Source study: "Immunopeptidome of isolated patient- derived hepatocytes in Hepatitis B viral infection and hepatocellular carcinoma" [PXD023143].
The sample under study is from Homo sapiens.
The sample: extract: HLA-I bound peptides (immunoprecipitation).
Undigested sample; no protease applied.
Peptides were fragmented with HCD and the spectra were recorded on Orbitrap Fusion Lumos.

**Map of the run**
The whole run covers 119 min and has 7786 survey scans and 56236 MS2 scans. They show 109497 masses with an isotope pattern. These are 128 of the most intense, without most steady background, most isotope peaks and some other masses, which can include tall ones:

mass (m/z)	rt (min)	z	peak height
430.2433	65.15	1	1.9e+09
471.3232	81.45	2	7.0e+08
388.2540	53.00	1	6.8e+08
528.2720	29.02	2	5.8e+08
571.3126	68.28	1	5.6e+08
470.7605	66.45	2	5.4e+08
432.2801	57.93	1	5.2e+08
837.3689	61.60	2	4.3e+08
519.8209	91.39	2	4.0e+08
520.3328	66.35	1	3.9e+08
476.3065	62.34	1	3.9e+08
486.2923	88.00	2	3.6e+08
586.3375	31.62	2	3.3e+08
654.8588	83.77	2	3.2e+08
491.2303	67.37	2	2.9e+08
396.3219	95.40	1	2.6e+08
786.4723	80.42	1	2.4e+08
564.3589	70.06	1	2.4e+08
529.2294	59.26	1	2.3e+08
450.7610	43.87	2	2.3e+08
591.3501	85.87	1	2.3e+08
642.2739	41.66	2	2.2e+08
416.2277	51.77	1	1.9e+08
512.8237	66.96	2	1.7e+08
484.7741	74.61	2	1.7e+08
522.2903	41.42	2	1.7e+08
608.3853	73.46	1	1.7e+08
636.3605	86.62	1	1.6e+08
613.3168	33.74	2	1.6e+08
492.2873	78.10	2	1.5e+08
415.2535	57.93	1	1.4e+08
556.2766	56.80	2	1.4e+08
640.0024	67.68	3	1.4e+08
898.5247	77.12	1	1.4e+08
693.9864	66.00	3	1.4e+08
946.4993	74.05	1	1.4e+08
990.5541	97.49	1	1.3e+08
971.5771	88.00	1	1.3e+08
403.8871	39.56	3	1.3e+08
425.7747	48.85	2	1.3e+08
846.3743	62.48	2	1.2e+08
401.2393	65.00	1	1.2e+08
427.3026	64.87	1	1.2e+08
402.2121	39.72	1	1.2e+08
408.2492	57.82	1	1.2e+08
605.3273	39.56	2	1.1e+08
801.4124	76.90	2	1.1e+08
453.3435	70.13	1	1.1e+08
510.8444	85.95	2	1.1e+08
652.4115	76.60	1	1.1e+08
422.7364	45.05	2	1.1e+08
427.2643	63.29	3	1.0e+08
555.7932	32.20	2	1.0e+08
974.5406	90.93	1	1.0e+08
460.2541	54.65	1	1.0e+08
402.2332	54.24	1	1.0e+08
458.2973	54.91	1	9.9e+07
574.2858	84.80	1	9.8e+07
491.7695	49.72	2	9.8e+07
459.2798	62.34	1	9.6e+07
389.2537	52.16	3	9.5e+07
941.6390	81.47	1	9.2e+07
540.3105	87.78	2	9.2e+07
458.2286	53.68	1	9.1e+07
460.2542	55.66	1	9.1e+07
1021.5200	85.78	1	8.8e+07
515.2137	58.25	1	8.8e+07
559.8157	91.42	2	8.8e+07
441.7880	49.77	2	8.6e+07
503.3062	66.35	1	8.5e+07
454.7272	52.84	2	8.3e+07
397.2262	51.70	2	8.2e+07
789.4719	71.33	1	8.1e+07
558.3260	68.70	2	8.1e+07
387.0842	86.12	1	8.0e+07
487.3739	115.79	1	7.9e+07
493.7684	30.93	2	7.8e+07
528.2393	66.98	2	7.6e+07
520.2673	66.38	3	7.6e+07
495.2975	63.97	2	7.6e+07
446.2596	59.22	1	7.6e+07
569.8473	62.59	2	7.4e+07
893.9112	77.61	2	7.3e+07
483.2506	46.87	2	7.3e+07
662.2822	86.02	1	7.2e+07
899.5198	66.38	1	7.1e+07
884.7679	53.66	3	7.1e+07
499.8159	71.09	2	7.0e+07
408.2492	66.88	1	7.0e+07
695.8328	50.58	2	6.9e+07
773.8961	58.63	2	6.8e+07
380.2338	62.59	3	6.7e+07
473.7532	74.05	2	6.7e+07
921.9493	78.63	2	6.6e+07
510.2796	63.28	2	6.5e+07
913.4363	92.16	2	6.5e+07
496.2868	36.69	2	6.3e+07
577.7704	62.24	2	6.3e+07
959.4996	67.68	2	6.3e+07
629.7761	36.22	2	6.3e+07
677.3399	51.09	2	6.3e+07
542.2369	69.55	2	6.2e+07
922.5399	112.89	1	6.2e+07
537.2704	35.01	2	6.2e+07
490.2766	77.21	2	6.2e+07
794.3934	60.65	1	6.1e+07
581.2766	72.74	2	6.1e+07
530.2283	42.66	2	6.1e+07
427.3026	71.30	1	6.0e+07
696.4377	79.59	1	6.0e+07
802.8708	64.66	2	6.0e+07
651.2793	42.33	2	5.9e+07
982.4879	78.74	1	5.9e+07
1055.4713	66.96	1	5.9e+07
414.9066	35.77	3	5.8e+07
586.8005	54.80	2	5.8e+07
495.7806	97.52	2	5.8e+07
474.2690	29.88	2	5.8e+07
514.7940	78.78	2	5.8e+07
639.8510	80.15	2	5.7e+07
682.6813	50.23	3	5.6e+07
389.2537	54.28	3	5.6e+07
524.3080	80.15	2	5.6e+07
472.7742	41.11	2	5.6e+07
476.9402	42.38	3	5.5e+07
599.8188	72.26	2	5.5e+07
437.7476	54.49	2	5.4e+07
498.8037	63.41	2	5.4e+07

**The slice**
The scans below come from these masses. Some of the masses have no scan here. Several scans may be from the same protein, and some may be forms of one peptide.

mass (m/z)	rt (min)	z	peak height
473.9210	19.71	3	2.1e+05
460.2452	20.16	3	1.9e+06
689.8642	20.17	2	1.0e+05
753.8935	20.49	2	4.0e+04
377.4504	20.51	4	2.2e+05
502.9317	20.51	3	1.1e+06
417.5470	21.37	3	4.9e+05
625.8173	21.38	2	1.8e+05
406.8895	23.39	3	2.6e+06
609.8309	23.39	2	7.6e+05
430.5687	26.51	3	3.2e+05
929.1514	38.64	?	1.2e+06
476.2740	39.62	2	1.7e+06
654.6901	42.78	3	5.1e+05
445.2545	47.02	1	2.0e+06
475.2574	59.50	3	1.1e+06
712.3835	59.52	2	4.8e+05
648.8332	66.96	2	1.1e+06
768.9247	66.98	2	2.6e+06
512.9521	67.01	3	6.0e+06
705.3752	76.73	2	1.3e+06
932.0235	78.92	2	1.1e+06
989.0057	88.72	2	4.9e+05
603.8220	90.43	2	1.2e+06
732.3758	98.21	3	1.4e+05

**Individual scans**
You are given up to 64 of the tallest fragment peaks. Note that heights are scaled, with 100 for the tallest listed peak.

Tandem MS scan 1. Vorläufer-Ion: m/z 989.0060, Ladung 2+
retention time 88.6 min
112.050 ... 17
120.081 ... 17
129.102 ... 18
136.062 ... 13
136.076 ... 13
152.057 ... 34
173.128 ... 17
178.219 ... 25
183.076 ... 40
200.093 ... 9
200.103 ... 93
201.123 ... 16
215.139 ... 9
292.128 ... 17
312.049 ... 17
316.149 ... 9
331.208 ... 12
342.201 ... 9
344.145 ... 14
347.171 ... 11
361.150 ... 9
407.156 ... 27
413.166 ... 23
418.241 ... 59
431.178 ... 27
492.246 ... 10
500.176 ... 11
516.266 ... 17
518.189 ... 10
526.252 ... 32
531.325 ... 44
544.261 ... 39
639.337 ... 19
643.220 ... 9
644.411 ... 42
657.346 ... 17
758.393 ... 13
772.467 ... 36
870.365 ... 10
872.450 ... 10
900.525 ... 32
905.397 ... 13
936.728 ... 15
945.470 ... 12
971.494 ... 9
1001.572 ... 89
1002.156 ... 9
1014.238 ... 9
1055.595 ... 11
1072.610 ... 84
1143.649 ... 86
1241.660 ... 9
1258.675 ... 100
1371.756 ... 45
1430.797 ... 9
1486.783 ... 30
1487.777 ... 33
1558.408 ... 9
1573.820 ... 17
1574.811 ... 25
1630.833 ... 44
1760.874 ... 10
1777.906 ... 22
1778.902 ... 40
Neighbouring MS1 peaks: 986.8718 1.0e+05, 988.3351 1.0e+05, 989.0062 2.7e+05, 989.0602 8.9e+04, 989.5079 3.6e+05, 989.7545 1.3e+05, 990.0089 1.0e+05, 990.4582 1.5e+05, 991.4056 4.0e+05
Assigned peaks:
331.21 → y3+
418.24 → y4+
531.33 → y5+
644.41 → y6+
772.47 → y7+
900.53 → y8+
1001.57 → y9+
1072.61 → y10+
1143.65 → y11+
1258.68 → y12+
1371.76 → y13+
1486.78 → y14+
1573.82 → y15+
1630.83 → y16+
1777.91 → y17+
200.10 → b2+
347.17 → b3+
905.40 → b9+
1760.87 → y17-NH3+
183.08 → b2-NH3+
173.13 → internal LS-CO
201.12 → internal LS
292.13 → internal FGS
316.15 → internal SDL
344.15 → internal DLD
407.16 → internal FGSD
431.18 → internal SDLD
120.08 → immonium F
1487.78 → y14+ M+1
1574.81 → y15+ M+1
1778.90 → y17+ M+1
Best match: AQFGSDLDAATQQLLSRGV
Certainty: confident
Next best: none
From: ATP synthase F(1) complex subunit alpha, mitochondrial (ATP5F1A, P25705)

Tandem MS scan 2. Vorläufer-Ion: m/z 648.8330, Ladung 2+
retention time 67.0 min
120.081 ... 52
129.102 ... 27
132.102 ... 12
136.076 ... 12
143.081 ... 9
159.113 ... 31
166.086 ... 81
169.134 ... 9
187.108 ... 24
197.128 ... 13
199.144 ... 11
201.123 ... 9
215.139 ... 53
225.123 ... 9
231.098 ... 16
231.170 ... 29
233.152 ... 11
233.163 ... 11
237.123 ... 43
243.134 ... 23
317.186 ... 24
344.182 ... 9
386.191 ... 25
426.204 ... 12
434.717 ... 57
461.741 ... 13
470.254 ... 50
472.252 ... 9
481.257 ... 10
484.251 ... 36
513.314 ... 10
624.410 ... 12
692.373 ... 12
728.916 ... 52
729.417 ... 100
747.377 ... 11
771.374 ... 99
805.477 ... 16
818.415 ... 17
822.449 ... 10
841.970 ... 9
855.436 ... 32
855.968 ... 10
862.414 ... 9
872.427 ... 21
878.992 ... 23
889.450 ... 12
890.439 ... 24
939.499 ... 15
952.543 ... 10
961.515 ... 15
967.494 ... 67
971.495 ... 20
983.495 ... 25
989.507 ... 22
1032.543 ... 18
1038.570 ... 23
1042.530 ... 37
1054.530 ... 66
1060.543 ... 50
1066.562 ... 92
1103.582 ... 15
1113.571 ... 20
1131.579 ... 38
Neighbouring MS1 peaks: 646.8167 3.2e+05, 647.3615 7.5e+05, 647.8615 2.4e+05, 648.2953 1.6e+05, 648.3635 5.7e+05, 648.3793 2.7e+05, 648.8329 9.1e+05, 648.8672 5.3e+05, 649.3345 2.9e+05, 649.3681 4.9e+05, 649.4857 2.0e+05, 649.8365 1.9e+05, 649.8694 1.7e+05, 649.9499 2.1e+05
Assigned peaks:
166.09 → y1+
237.12 → y2+
692.37 → y6+
855.44 → y7+
983.50 → y8+
1054.53 → y9+
243.13 → b2+
890.44 → b7+
989.51 → b8+
1060.54 → b9+
1131.58 → b10+
225.12 → b2-H2O+
872.43 → b7-H2O+
971.50 → b8-H2O+
1042.53 → b9-H2O+
1113.57 → b10-H2O+
215.14 → a2+
961.52 → a8+
1032.54 → a9+
1103.58 → a10+
120.08 → immonium F
136.08 → immonium Y
Best match: ELAQYREVAAF
Certainty: confident
Next best: none
From: ATP synthase F(1) complex subunit alpha, mitochondrial (ATP5F1A, P25705)

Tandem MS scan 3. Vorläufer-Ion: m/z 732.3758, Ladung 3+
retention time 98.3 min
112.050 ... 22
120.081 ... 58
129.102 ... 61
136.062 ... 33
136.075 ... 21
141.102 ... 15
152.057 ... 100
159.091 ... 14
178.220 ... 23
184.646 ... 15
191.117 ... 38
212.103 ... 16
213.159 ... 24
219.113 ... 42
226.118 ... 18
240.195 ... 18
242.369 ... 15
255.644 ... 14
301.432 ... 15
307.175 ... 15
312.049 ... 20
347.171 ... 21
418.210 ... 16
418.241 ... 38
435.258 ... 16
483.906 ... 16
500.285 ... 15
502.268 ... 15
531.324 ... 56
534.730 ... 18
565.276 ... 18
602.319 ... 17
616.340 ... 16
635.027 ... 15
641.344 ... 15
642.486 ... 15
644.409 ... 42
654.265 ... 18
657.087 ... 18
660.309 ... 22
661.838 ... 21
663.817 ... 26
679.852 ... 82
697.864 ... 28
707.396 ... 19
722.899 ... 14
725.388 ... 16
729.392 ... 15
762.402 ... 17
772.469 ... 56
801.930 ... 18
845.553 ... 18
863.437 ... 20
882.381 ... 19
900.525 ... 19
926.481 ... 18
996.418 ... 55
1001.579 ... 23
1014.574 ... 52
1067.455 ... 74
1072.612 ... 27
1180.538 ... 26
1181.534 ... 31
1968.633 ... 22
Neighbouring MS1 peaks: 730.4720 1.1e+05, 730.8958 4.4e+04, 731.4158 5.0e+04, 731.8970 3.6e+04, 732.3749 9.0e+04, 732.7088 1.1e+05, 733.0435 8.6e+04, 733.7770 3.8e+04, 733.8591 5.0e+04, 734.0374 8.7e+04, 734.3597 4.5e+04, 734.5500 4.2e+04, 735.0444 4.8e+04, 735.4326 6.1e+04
Compared with scan 1, this peptide measures about 218.11 Da heavier. Shared peaks include scan 1's y4+, y5+, y6+, y7+, y8+, y9+ and y10+. Shifted by that mass: scan 1's b2+ to 418.21 (b4+ here), b3+ to 565.28 (b5+ here).
Assigned peaks:
418.24 → y4+
531.32 → y5+
644.41 → y6+
772.47 → y7+
900.53 → y8+
1001.58 → y9+
1072.61 → y10+
219.11 → b2+
418.21 → b4+
565.28 → b5+
191.12 → a2+
347.17 → internal FAQ
120.08 → immonium F
Best match: AFAQFGSDLDAATQQLLSRGV
Certainty: confident
Next best: none
From: ATP synthase F(1) complex subunit alpha, mitochondrial (ATP5F1A, P25705)

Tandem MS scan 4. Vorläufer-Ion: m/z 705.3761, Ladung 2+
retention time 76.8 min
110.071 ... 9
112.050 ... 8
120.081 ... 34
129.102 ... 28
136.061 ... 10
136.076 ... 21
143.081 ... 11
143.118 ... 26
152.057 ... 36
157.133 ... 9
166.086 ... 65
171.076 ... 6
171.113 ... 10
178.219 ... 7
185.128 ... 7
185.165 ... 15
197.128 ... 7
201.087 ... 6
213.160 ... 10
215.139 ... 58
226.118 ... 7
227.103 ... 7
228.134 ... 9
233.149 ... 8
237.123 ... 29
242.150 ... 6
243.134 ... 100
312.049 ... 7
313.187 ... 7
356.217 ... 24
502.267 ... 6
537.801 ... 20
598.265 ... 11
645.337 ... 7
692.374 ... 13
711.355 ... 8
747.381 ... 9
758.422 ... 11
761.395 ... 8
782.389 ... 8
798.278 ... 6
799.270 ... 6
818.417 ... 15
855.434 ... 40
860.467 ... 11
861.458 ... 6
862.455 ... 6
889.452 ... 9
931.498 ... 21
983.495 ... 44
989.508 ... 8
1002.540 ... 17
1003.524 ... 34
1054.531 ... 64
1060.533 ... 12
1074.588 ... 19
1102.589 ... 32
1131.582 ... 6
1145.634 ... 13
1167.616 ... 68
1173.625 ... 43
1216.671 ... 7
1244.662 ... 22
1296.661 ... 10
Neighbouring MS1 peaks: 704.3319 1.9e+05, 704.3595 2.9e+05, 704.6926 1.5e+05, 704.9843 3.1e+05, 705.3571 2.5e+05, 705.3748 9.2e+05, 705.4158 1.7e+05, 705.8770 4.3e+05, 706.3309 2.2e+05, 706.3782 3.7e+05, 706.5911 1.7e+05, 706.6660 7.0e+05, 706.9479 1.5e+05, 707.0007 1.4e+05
Relative to scan 2, the neutral mass is about 113.09 Da heavier. Recurring here: that scan's y1+, y2+, y6+, y7+, y8+ and y9+. Shifted by that mass: that scan's b2+ to 356.22 (b3+ here), b7+ to 1003.52 (b8+ here), b8+ to 1102.59 (b9+ here), b9+ to 1173.63 (b10+ here), b10+ to 1244.66 (b11+ here).
Assigned peaks:
166.09 → y1+
237.12 → y2+
692.37 → y6+
855.43 → y7+
983.50 → y8+
1054.53 → y9+
1167.62 → y10+
1296.66 → y11+
243.13 → b2+
356.22 → b3+
1003.52 → b8+
502.27 → b8++
1102.59 → b9+
1173.63 → b10+
1244.66 → b11+
215.14 → a2+
1074.59 → a9+
1145.63 → a10+
1216.67 → a11+
143.08 → internal AA
143.12 → internal VA-CO
157.13 → internal LA-CO
171.11 → internal VA
185.13 → internal LA
242.15 → internal VAA
313.19 → internal LAQ
120.08 → immonium F
136.08 → immonium Y
Best match: LELAQYREVAAF
Certainty: confident
Next best: none
From: ATP synthase F(1) complex subunit alpha, mitochondrial (ATP5F1A, P25705)

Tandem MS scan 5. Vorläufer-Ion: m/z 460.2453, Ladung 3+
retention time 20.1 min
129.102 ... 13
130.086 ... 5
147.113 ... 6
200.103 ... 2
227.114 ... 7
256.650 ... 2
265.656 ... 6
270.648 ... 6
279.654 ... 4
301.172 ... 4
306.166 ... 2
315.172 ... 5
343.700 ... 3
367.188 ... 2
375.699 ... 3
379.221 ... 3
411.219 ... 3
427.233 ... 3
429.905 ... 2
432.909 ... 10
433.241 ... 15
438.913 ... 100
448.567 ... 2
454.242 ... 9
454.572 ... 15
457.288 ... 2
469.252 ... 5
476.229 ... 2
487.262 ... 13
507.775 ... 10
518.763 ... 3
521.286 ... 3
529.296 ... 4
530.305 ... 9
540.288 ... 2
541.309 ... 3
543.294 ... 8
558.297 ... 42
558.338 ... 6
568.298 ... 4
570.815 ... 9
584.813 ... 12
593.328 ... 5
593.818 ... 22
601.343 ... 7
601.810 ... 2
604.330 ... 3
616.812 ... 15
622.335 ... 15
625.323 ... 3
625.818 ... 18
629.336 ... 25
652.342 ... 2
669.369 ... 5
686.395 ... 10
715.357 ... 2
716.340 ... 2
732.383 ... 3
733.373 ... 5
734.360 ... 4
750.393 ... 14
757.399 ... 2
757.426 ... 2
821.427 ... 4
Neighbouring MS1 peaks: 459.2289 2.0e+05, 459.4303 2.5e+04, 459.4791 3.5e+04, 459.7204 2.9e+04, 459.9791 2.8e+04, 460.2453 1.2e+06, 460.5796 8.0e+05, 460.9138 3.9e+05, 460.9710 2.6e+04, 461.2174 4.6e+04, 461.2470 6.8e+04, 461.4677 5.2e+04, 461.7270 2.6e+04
Assigned peaks:
147.11 → y1+
521.29 → y4+
622.34 → y5+
750.39 → y6+
375.70 → y6++
821.43 → y7+
411.22 → y7++
518.76 → y10++
568.30 → y11++
487.26 → b5+
558.30 → b6+
279.65 → b6++
629.34 → b7+
315.17 → b7++
757.40 → b8+
507.78 → b10++
543.29 → b11++
616.81 → b12++
129.10 → y1-H2O+
130.09 → y1-NH3+
457.29 → y4-CH4SO+
558.34 → y5-CH4SO+
604.33 → y5-H2O+
686.40 → y6-CH4SO+
732.38 → y6-H2O+
733.37 → y6-NH3+
343.70 → y6-CH4SO++
367.19 → y6-NH3++
379.22 → y7-CH4SO++
227.11 → b2-NH3+
469.25 → b5-H2O+
540.29 → b6-H2O+
270.65 → b6-H2O++
306.17 → b7-H2O++
530.31 → a6+
601.34 → a7+
438.91 → precursor-CH4SO+++
454.24 → precursor-H2O+++
454.57 → precursor-NH3+++
200.10 → internal AQ
476.23 → internal TRAM(+15.99)
Best match: SRVGSAAQTRAM(+15.99)K
Certainty: confident
Next best: none
From: ATP synthase F(1) complex subunit alpha, mitochondrial (ATP5F1A, P25705)

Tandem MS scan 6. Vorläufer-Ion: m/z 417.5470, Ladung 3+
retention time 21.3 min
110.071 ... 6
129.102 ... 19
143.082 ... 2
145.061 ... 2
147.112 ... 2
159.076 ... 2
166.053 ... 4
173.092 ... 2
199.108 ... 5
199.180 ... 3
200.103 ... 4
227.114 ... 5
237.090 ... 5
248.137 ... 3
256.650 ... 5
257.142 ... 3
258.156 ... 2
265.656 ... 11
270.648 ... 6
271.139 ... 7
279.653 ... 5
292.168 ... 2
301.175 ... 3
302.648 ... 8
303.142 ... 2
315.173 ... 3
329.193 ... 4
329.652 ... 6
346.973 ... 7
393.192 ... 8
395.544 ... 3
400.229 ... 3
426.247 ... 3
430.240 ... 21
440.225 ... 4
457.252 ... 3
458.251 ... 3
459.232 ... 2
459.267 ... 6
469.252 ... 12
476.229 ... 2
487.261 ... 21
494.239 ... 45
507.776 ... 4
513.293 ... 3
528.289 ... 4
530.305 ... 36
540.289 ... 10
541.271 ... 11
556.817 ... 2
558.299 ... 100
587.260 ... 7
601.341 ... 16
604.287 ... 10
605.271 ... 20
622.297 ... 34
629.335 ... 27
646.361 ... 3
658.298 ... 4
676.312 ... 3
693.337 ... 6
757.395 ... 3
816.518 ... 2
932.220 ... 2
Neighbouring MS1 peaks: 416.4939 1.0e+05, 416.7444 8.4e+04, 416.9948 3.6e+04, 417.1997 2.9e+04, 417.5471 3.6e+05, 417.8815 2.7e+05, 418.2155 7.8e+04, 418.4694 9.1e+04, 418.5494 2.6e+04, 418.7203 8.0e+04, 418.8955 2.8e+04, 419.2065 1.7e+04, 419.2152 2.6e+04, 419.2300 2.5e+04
Compared with scan 5, this peptide measures about 128.09 Da lighter. The peaks in common include that scan's b5+, b6+, b6++, b7+, b7++, b8+ and b10++. Shifted by that mass: that scan's y4+ to 393.19 (y3+ here), y5+ to 494.24 (y4+ here), y6+ to 622.30 (y5+ here), y7+ to 693.34 (y6+ here).
Assigned peaks:
166.05 → y1+
237.09 → y2+
393.19 → y3+
494.24 → y4+
622.30 → y5+
693.34 → y6+
400.23 → b4+
487.26 → b5+
558.30 → b6+
279.65 → b6++
629.34 → b7+
315.17 → b7++
757.40 → b8+
507.78 → b10++
173.09 → y2-CH4SO+
329.19 → y3-CH4SO+
430.24 → y4-CH4SO+
476.23 → y4-H2O+
604.29 → y5-H2O+
605.27 → y5-NH3+
302.65 → y5-H2O++
303.14 → y5-NH3++
676.31 → y6-NH3+
227.11 → b2-NH3+
469.25 → b5-H2O+
540.29 → b6-H2O+
541.27 → b6-NH3+
270.65 → b6-H2O++
271.14 → b6-NH3++
459.27 → a5+
530.31 → a6+
601.34 → a7+
143.08 → internal AA
145.06 → internal GS
159.08 → internal SA
200.10 → internal AQ
258.16 → internal TR
457.25 → internal AQTR
Best match: SRVGSAAQTRAM(+15.99)
Certainty: confident
Next best: none
From: ATP synthase F(1) complex subunit alpha, mitochondrial (ATP5F1A, P25705)

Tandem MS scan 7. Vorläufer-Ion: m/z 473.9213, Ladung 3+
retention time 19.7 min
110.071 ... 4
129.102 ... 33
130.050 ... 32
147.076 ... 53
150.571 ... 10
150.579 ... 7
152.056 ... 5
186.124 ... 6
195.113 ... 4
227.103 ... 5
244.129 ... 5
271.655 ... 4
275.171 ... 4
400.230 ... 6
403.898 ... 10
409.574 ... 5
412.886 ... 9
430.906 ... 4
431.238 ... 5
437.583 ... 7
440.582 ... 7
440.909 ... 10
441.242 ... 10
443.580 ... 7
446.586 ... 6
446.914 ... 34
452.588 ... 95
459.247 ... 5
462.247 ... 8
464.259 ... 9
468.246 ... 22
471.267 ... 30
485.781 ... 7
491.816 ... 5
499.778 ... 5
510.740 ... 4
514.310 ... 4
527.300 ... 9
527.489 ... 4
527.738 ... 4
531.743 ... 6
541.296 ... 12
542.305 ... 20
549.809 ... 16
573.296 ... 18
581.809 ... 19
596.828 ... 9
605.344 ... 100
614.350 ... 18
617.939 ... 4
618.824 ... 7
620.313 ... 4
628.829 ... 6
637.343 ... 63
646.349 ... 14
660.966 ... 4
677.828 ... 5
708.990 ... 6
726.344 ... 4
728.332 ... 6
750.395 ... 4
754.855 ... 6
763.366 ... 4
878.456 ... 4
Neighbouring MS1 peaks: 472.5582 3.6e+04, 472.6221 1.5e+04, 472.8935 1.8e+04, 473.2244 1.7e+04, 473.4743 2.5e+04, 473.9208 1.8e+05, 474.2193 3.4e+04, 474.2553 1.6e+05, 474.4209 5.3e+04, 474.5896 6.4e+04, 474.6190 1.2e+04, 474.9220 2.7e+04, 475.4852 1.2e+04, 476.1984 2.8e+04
Assigned peaks:
147.08 → y1+
275.17 → y2+
750.40 → y6+
878.46 → y7+
400.23 → b4+
471.27 → b5+
542.31 → b6+
271.66 → b6++
464.26 → b9++
499.78 → b10++
573.30 → b11++
637.34 → b12++
130.05 → y1-NH3+
628.83 → b12-NH3++
514.31 → a6+
452.59 → precursor-CH4SO+++
468.25 → precursor-NH3+++
244.13 → internal VGS
Best match: RVGSAAQTRAM(+15.99)KQ
Certainty: confident
Next best: none
From: ATP synthase F(1) complex subunit alpha, mitochondrial (ATP5F1A, P25705)

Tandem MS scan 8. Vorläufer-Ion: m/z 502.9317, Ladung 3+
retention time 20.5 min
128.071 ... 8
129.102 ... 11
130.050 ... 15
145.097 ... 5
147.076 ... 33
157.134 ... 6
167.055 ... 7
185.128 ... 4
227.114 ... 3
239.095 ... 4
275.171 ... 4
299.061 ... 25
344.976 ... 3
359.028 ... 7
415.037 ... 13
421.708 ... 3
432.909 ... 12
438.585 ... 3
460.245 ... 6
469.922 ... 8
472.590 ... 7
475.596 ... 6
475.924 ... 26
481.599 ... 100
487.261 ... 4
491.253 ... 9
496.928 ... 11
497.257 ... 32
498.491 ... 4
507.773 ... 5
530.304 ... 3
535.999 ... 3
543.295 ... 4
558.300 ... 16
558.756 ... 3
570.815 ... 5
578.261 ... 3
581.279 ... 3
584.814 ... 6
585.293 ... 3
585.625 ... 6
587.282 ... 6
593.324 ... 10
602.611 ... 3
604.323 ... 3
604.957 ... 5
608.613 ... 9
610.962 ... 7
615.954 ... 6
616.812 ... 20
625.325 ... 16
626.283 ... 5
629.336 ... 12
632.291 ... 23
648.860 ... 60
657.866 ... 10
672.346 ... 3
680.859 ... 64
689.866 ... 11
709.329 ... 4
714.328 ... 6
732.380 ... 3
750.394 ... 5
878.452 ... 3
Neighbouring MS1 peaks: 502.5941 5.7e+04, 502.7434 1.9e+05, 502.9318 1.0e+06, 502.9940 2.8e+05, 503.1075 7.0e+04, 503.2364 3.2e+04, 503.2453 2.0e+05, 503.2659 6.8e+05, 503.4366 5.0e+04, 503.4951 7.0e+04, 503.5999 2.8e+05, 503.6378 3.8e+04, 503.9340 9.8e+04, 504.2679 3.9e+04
Against scan 7, this peptide measures about 87.03 Da heavier. Recurring here: that scan's y1+, y2+, y6+ and y7+. Shifted by that mass, divided by the ion's charge: scan 7's b4+ to 487.26 (b5+ here), b5+ to 558.30 (b6+ here), b6+ to 629.34 (b7+ here), b9++ to 507.77 (b10++ here), b10++ to 543.30 (b11++ here).
Assigned peaks:
147.08 → y1+
275.17 → y2+
750.39 → y6+
878.45 → y7+
487.26 → b5+
558.30 → b6+
629.34 → b7+
507.77 → b10++
543.30 → b11++
616.81 → b12++
680.86 → b13++
130.05 → y1-NH3+
732.38 → y6-H2O+
227.11 → b2-NH3+
672.35 → b13-NH3++
530.30 → a6+
481.60 → precursor-CH4SO+++
496.93 → precursor-H2O+++
497.26 → precursor-NH3+++
Best match: SRVGSAAQTRAM(+15.99)KQ
Certainty: confident
Next best: none
From: ATP synthase F(1) complex subunit alpha, mitochondrial (ATP5F1A, P25705)

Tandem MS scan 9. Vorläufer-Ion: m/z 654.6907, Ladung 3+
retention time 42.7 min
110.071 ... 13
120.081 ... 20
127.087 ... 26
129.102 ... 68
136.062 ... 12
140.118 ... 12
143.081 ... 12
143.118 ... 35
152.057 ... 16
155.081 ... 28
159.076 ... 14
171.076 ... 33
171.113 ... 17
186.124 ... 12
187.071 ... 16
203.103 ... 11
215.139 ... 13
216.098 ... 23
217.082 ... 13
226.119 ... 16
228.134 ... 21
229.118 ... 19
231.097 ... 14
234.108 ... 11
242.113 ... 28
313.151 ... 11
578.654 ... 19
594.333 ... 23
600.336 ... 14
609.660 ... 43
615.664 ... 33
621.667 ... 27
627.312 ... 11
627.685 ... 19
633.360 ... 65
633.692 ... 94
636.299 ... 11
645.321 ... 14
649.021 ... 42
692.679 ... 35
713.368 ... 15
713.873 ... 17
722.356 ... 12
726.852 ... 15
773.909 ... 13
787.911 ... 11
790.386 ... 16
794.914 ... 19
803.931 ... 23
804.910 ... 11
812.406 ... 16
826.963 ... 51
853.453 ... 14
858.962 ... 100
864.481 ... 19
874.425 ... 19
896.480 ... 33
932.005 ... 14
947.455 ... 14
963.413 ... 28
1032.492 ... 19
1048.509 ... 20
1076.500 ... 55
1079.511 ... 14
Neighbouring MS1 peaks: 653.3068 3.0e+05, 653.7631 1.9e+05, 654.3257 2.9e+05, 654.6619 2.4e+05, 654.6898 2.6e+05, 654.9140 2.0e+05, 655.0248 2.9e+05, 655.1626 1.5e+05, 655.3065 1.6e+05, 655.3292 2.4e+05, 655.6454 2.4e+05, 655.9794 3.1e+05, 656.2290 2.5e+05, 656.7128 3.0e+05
Assigned peaks:
896.48 → y17++
171.11 → b2+
794.91 → b16++
858.96 → b17++
228.13 → y2-H2O+
229.12 → y2-NH3+
864.48 → y17-CH4SO++
143.12 → a2+
633.36 → precursor-CH4SO+++
633.69 → precursor-CH4SO+++ M+1
Best match: GLSVSRVGSAAQTRAM(+15.99)KQV
Certainty: possible
Next best: none
From: ATP synthase F(1) complex subunit alpha, mitochondrial (ATP5F1A, P25705), if the peptide is right

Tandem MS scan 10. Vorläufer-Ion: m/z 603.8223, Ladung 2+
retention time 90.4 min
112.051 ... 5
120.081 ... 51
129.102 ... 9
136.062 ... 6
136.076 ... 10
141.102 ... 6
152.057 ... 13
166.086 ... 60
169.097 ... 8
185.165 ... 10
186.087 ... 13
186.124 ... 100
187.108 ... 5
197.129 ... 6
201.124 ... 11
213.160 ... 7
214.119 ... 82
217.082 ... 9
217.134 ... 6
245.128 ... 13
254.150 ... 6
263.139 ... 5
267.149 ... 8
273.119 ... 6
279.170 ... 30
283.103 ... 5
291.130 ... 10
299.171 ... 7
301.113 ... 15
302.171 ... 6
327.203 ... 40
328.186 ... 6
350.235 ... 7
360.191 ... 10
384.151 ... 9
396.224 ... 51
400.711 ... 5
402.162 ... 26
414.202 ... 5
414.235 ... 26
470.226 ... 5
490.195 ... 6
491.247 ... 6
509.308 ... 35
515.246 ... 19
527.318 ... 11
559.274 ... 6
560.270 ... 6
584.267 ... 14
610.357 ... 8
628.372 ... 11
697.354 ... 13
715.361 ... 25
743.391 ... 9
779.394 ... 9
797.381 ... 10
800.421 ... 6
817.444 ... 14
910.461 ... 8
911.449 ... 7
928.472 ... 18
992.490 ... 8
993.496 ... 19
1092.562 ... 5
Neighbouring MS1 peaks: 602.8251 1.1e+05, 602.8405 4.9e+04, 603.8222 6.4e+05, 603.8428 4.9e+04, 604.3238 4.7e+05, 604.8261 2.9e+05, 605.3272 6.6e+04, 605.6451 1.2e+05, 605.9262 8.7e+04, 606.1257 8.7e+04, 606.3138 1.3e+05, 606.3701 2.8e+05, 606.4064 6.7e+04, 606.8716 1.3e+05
Assigned peaks:
166.09 → y1+
279.17 → y2+
214.12 → b2+
327.20 → b3+
414.24 → b4+
527.32 → b5+
628.37 → b6+
743.39 → b7+
800.42 → b8+
928.47 → b9+
396.22 → b4-H2O+
509.31 → b5-H2O+
610.36 → b6-H2O+
910.46 → b9-H2O+
911.45 → b9-NH3+
186.12 → a2+
185.17 → internal VI-CO
186.09 → internal GQ
201.12 → internal IS
213.16 → internal VI
217.08 → internal TD
299.17 → internal GQI
301.11 → internal DGQ
302.17 → internal SIT
402.16 → internal TDGQ
414.20 → internal DGQI
120.08 → immonium F
Best match: NVISITDGQIF
Certainty: confident
Next best: none
From: ATP synthase F(1) complex subunit alpha, mitochondrial (ATP5F1A, P25705)

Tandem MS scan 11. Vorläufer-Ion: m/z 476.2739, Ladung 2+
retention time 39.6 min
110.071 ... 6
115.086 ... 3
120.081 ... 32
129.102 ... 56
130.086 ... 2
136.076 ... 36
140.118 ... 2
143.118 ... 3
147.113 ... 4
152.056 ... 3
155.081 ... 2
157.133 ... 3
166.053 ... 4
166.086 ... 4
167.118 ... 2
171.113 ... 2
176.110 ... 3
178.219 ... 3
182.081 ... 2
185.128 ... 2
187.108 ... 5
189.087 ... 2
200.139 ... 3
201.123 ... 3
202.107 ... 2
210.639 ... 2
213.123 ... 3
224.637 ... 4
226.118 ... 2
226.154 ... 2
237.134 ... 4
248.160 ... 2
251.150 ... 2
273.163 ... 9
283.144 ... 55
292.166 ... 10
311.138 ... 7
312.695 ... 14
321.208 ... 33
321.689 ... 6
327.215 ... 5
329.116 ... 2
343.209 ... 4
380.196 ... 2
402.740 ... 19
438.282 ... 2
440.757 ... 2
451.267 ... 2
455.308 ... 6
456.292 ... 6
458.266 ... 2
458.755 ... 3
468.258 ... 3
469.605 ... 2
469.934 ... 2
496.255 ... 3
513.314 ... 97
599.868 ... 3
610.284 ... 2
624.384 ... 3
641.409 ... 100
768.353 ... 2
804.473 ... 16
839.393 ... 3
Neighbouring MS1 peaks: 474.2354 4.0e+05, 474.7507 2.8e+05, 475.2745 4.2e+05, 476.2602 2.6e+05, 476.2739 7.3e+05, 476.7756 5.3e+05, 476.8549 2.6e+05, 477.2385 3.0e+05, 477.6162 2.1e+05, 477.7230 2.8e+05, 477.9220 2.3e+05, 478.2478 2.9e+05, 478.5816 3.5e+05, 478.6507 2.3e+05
Assigned peaks:
187.11 → y2+
343.21 → y3+
456.29 → y4+
513.31 → y5+
641.41 → y6+
321.21 → y6++
804.47 → y7+
402.74 → y7++
311.14 → b2+
496.26 → b4+
438.28 → y4-H2O+
624.38 → y6-NH3+
312.70 → y6-NH3++
283.14 → a2+
468.26 → a4+
143.12 → internal GI-CO
171.11 → internal GI
292.17 → internal YK
327.22 → internal GIR
455.31 → internal KGIR
120.08 → immonium F
136.08 → immonium Y
Best match: FYKGIRPA
Certainty: confident
Next best: none
From: ATP synthase F(1) complex subunit alpha, mitochondrial (ATP5F1A, P25705)

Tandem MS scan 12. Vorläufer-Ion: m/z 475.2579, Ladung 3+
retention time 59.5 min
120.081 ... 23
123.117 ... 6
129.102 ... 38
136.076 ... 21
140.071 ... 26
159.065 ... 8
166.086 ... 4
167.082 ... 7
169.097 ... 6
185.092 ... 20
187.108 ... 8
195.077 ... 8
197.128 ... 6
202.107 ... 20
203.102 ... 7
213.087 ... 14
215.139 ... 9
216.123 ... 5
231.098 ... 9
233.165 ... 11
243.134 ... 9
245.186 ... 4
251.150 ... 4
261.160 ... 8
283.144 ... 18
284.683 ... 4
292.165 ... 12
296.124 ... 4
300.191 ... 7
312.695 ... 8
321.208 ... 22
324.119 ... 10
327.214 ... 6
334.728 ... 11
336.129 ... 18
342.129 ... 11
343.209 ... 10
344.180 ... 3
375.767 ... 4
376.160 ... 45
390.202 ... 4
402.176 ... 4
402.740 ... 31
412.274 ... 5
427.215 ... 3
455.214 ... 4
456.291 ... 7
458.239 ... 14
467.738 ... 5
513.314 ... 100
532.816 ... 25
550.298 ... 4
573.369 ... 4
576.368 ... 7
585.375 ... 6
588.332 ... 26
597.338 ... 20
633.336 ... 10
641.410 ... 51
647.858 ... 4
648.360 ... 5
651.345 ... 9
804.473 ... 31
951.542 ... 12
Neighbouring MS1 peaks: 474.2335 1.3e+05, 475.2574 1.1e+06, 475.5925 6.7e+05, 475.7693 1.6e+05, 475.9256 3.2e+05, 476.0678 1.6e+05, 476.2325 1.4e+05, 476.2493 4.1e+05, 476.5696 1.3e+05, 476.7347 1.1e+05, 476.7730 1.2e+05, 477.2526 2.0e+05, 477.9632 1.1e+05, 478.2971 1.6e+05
Compared with scan 11, this peptide measures about 472.22 Da heavier. Recurring here: that scan's y2+, y3+, y4+, y5+, y6+, y6++, y7+ and y7++.
Assigned peaks:
187.11 → y2+
343.21 → y3+
456.29 → y4+
513.31 → y5+
641.41 → y6+
321.21 → y6++
804.47 → y7+
402.74 → y7++
951.54 → y8+
532.82 → y9++
597.34 → y10++
647.86 → y11++
231.10 → b2+
169.10 → y2-H2O+
312.70 → y6-NH3++
588.33 → y10-H2O++
213.09 → b2-H2O+
342.13 → b3-H2O+
455.21 → b4-H2O+
203.10 → a2+
215.14 → internal EL-CO
233.17 → internal LF-CO
243.13 → internal EL
261.16 → internal LF
292.17 → internal YK
327.21 → internal GIR
344.18 → internal TEL
390.20 → internal ELF
120.08 → immonium F
136.08 → immonium Y
648.36 → y11++ M+1
Best match: ETELFYKGIRPA
Certainty: confident
Next best: none
From: ATP synthase F(1) complex subunit alpha, mitochondrial (ATP5F1A, P25705)

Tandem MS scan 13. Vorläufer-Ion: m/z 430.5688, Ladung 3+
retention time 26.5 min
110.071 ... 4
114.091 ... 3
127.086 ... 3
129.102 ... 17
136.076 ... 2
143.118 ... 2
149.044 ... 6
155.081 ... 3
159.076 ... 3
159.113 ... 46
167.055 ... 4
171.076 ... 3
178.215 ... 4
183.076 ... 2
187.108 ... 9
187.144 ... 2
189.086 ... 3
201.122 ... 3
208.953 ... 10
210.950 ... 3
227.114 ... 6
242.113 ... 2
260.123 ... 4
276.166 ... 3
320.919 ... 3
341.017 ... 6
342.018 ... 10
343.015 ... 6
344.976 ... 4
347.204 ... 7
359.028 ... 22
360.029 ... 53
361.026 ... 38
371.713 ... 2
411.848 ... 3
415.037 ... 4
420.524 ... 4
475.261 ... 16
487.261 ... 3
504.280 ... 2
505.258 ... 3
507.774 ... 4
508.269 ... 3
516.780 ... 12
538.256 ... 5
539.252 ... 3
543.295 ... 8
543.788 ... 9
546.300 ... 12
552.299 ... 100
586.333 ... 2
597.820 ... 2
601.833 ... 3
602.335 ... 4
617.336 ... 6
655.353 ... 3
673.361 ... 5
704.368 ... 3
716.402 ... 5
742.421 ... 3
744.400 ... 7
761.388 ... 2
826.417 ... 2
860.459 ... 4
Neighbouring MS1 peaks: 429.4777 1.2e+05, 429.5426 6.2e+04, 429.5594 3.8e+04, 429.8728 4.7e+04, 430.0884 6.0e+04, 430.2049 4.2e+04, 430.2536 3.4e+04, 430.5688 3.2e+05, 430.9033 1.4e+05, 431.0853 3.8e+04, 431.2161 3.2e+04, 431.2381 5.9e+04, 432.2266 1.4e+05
Assigned peaks:
347.20 → y3+
475.26 → y4+
546.30 → y5+
617.34 → y6+
704.37 → y7+
761.39 → y8+
860.46 → y9+
552.30 → y11++
601.83 → y12++
187.11 → b2+
586.33 → b6+
673.36 → b7+
744.40 → b8+
543.30 → y11-H2O++
543.79 → y11-NH3++
655.35 → b7-H2O+
159.11 → a2+
716.40 → a8+
159.08 → internal SA
602.34 → y12++ M+1
Best match: SVSRVGSAAQTRA
Certainty: confident
Next best: none
From: ATP synthase F(1) complex subunit alpha, mitochondrial (ATP5F1A, P25705)

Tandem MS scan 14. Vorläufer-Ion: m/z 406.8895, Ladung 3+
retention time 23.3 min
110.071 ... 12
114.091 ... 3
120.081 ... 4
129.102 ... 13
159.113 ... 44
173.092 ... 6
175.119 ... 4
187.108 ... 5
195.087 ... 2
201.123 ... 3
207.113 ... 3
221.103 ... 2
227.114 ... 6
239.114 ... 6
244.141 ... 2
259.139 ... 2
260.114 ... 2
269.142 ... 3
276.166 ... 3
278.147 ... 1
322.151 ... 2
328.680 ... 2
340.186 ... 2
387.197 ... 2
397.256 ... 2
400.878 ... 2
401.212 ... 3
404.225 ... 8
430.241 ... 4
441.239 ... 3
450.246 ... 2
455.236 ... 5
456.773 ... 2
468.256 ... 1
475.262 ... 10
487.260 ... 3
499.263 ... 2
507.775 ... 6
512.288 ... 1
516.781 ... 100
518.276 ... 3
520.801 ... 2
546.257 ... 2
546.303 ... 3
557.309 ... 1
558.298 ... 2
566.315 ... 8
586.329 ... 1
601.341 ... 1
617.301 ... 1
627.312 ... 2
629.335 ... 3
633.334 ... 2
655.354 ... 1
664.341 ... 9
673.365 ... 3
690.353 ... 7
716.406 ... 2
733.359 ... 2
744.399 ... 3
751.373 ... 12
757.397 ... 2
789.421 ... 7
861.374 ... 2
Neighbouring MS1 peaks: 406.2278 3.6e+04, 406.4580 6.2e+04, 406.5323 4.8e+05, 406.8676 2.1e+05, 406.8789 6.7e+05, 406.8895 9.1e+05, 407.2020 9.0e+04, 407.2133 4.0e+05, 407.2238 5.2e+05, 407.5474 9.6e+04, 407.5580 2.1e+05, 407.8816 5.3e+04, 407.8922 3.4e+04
Relative to scan 13, this peptide measures about 71.04 Da lighter. Shared peaks include that scan's b2+, b6+, b7+ and b8+. Shifted by that mass: that scan's y3+ to 276.17 (y2+ here), y4+ to 404.23 (y3+ here), y5+ to 475.26 (y4+ here), y6+ to 546.30 (y5+ here), y7+ to 633.33 (y6+ here).
Assigned peaks:
175.12 → y1+
276.17 → y2+
404.23 → y3+
475.26 → y4+
546.30 → y5+
633.33 → y6+
690.35 → y7+
789.42 → y8+
516.78 → y10++
566.32 → y11++
187.11 → b2+
430.24 → b4+
586.33 → b6+
673.37 → b7+
744.40 → b8+
259.14 → y2-NH3+
387.20 → y3-NH3+
507.78 → y10-H2O++
557.31 → y11-H2O++
207.11 → b4-NH3++
655.35 → b7-H2O+
159.11 → a2+
716.41 → a8+
401.21 → precursor-NH3+++
244.14 → internal SR
Best match: SVSRVGSAAQTR
Certainty: confident
Next best: none
From: ATP synthase F(1) complex subunit alpha, mitochondrial (ATP5F1A, P25705)

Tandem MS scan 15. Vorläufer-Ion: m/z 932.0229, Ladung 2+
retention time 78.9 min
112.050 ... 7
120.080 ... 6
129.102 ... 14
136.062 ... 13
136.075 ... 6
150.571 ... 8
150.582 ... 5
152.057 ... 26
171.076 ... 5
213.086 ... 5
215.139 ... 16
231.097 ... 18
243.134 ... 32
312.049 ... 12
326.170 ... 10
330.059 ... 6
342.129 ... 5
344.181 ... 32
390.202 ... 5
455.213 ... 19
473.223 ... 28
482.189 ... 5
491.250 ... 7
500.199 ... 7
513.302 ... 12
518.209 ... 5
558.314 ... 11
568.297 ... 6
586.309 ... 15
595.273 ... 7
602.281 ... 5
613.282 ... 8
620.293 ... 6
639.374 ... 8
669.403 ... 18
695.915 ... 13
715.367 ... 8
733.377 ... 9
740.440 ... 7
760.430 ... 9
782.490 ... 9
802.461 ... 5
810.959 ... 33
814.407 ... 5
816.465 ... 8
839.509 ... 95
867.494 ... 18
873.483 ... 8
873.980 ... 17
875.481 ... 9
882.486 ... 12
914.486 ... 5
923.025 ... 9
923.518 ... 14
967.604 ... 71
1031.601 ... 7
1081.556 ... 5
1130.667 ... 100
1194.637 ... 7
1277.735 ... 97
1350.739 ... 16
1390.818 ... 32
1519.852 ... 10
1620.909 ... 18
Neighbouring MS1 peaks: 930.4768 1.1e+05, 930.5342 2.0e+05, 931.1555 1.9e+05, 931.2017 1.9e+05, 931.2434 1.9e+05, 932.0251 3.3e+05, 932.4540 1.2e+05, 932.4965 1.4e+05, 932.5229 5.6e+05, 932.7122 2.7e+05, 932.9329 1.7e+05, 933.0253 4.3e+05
Assigned peaks:
513.30 → y5+
669.40 → y6+
782.49 → y7+
839.51 → y8+
967.60 → y9+
1130.67 → y10+
1277.74 → y11+
639.37 → y11++
1390.82 → y12+
695.92 → y12++
1519.85 → y13+
760.43 → y13++
1620.91 → y14+
810.96 → y14++
875.48 → y15++
243.13 → b2+
344.18 → b3+
473.22 → b4+
586.31 → b5+
733.38 → b6+
1081.56 → b9+
1194.64 → b10+
1350.74 → b11+
816.47 → b14++
873.48 → b15++
326.17 → b3-H2O+
455.21 → b4-H2O+
568.30 → b5-H2O+
715.37 → b6-H2O+
215.14 → a2+
558.31 → a5+
923.03 → precursor-H2O++
213.09 → internal ET-H2O
231.10 → internal ET
390.20 → internal ELF
491.25 → internal TELF
120.08 → immonium F
136.08 → immonium Y
Best match: LETELFYKGIRPAINV
Certainty: confident
Next best: none
From: ATP synthase F(1) complex subunit alpha, mitochondrial (ATP5F1A, P25705)

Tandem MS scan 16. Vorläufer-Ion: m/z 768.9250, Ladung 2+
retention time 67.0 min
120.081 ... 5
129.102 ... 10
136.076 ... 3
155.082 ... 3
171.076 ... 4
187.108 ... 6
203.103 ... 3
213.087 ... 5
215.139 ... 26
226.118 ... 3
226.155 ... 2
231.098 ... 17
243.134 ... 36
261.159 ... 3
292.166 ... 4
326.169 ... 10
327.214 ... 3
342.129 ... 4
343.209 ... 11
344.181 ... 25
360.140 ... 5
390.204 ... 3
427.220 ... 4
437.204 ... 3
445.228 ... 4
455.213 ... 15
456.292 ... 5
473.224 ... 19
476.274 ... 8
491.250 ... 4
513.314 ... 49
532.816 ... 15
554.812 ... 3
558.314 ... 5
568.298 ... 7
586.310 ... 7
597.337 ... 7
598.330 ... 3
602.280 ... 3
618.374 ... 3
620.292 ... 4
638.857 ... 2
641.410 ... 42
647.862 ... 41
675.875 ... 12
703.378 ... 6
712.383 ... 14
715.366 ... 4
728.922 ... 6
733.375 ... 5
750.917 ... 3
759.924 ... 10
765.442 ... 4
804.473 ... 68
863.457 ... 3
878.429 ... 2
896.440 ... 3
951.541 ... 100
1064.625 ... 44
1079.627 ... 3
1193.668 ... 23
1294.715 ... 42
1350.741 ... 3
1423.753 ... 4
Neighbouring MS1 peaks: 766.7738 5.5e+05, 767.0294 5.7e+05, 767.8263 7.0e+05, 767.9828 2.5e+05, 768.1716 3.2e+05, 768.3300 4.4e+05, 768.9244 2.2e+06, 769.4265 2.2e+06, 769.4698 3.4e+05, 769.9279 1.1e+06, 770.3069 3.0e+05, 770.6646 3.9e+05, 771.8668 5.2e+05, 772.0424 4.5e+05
Compared with scan 12, the neutral mass is about 113.08 Da heavier. Shared peaks include scan 12's y4+, y5+, y6+, y7+, y8+, y9++, y10++ and y11++. Moved by the same mass: scan 12's b2+ to 344.18 (b3+ here).
Assigned peaks:
187.11 → y2+
343.21 → y3+
456.29 → y4+
513.31 → y5+
641.41 → y6+
804.47 → y7+
951.54 → y8+
476.27 → y8++
1064.63 → y9+
532.82 → y9++
1193.67 → y10+
597.34 → y10++
1294.72 → y11+
647.86 → y11++
1423.75 → y12+
712.38 → y12++
243.13 → b2+
344.18 → b3+
473.22 → b4+
586.31 → b5+
733.38 → b6+
896.44 → b7+
1350.74 → b11+
675.88 → b11++
638.86 → y11-H2O++
703.38 → y12-H2O++
326.17 → b3-H2O+
455.21 → b4-H2O+
568.30 → b5-H2O+
715.37 → b6-H2O+
878.43 → b7-H2O+
215.14 → a2+
445.23 → a4+
558.31 → a5+
759.92 → precursor-H2O++
203.10 → internal ET-CO
213.09 → internal ET-H2O
231.10 → internal ET
261.16 → internal LF
292.17 → internal YK
327.21 → internal GIR
342.13 → internal ETE-H2O
360.14 → internal ETE
390.20 → internal ELF
491.25 → internal TELF
120.08 → immonium F
136.08 → immonium Y
Best match: LETELFYKGIRPA
Certainty: confident
Next best: none
From: ATP synthase F(1) complex subunit alpha, mitochondrial (ATP5F1A, P25705)

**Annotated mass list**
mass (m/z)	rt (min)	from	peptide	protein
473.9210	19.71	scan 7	RVGSAAQTRAM(+15.99)KQ	ATP5F1A
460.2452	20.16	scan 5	SRVGSAAQTRAM(+15.99)K	ATP5F1A
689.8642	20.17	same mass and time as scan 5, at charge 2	SRVGSAAQTRAM(+15.99)K	ATP5F1A
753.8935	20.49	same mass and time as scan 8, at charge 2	SRVGSAAQTRAM(+15.99)KQ	ATP5F1A
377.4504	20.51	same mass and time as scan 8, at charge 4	SRVGSAAQTRAM(+15.99)KQ	ATP5F1A
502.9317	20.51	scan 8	SRVGSAAQTRAM(+15.99)KQ	ATP5F1A
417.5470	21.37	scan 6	SRVGSAAQTRAM(+15.99)	ATP5F1A
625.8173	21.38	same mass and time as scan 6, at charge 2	SRVGSAAQTRAM(+15.99)	ATP5F1A
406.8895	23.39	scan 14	SVSRVGSAAQTR	ATP5F1A
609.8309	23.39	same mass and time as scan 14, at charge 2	SVSRVGSAAQTR	ATP5F1A
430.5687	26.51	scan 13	SVSRVGSAAQTRA	ATP5F1A
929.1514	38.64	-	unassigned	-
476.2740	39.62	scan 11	FYKGIRPA	ATP5F1A
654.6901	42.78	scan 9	GLSVSRVGSAAQTRAM(+15.99)KQV (uncertain)	ATP5F1A, if the peptide is right
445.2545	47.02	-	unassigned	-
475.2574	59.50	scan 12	ETELFYKGIRPA	ATP5F1A
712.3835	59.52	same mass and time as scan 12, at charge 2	ETELFYKGIRPA	ATP5F1A
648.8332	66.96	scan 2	ELAQYREVAAF	ATP5F1A
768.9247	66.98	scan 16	LETELFYKGIRPA	ATP5F1A
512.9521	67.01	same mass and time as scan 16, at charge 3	LETELFYKGIRPA	ATP5F1A
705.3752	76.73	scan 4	LELAQYREVAAF	ATP5F1A
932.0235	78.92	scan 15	LETELFYKGIRPAINV	ATP5F1A
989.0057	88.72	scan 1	AQFGSDLDAATQQLLSRGV	ATP5F1A
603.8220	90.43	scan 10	NVISITDGQIF	ATP5F1A
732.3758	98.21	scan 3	AFAQFGSDLDAATQQLLSRGV	ATP5F1A

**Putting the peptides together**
- Scans 1, 2, 3, 4, 5, 6, 7, 8, 10, 11, 12, 13, 14, 15 and 16: 15 peptides of ATP synthase F(1) complex subunit alpha, mitochondrial (ATP5F1A, P25705). These scans cover residues 384-410, 413-428 and 435-465 of its 553 residues. Scan 9 may belong here too.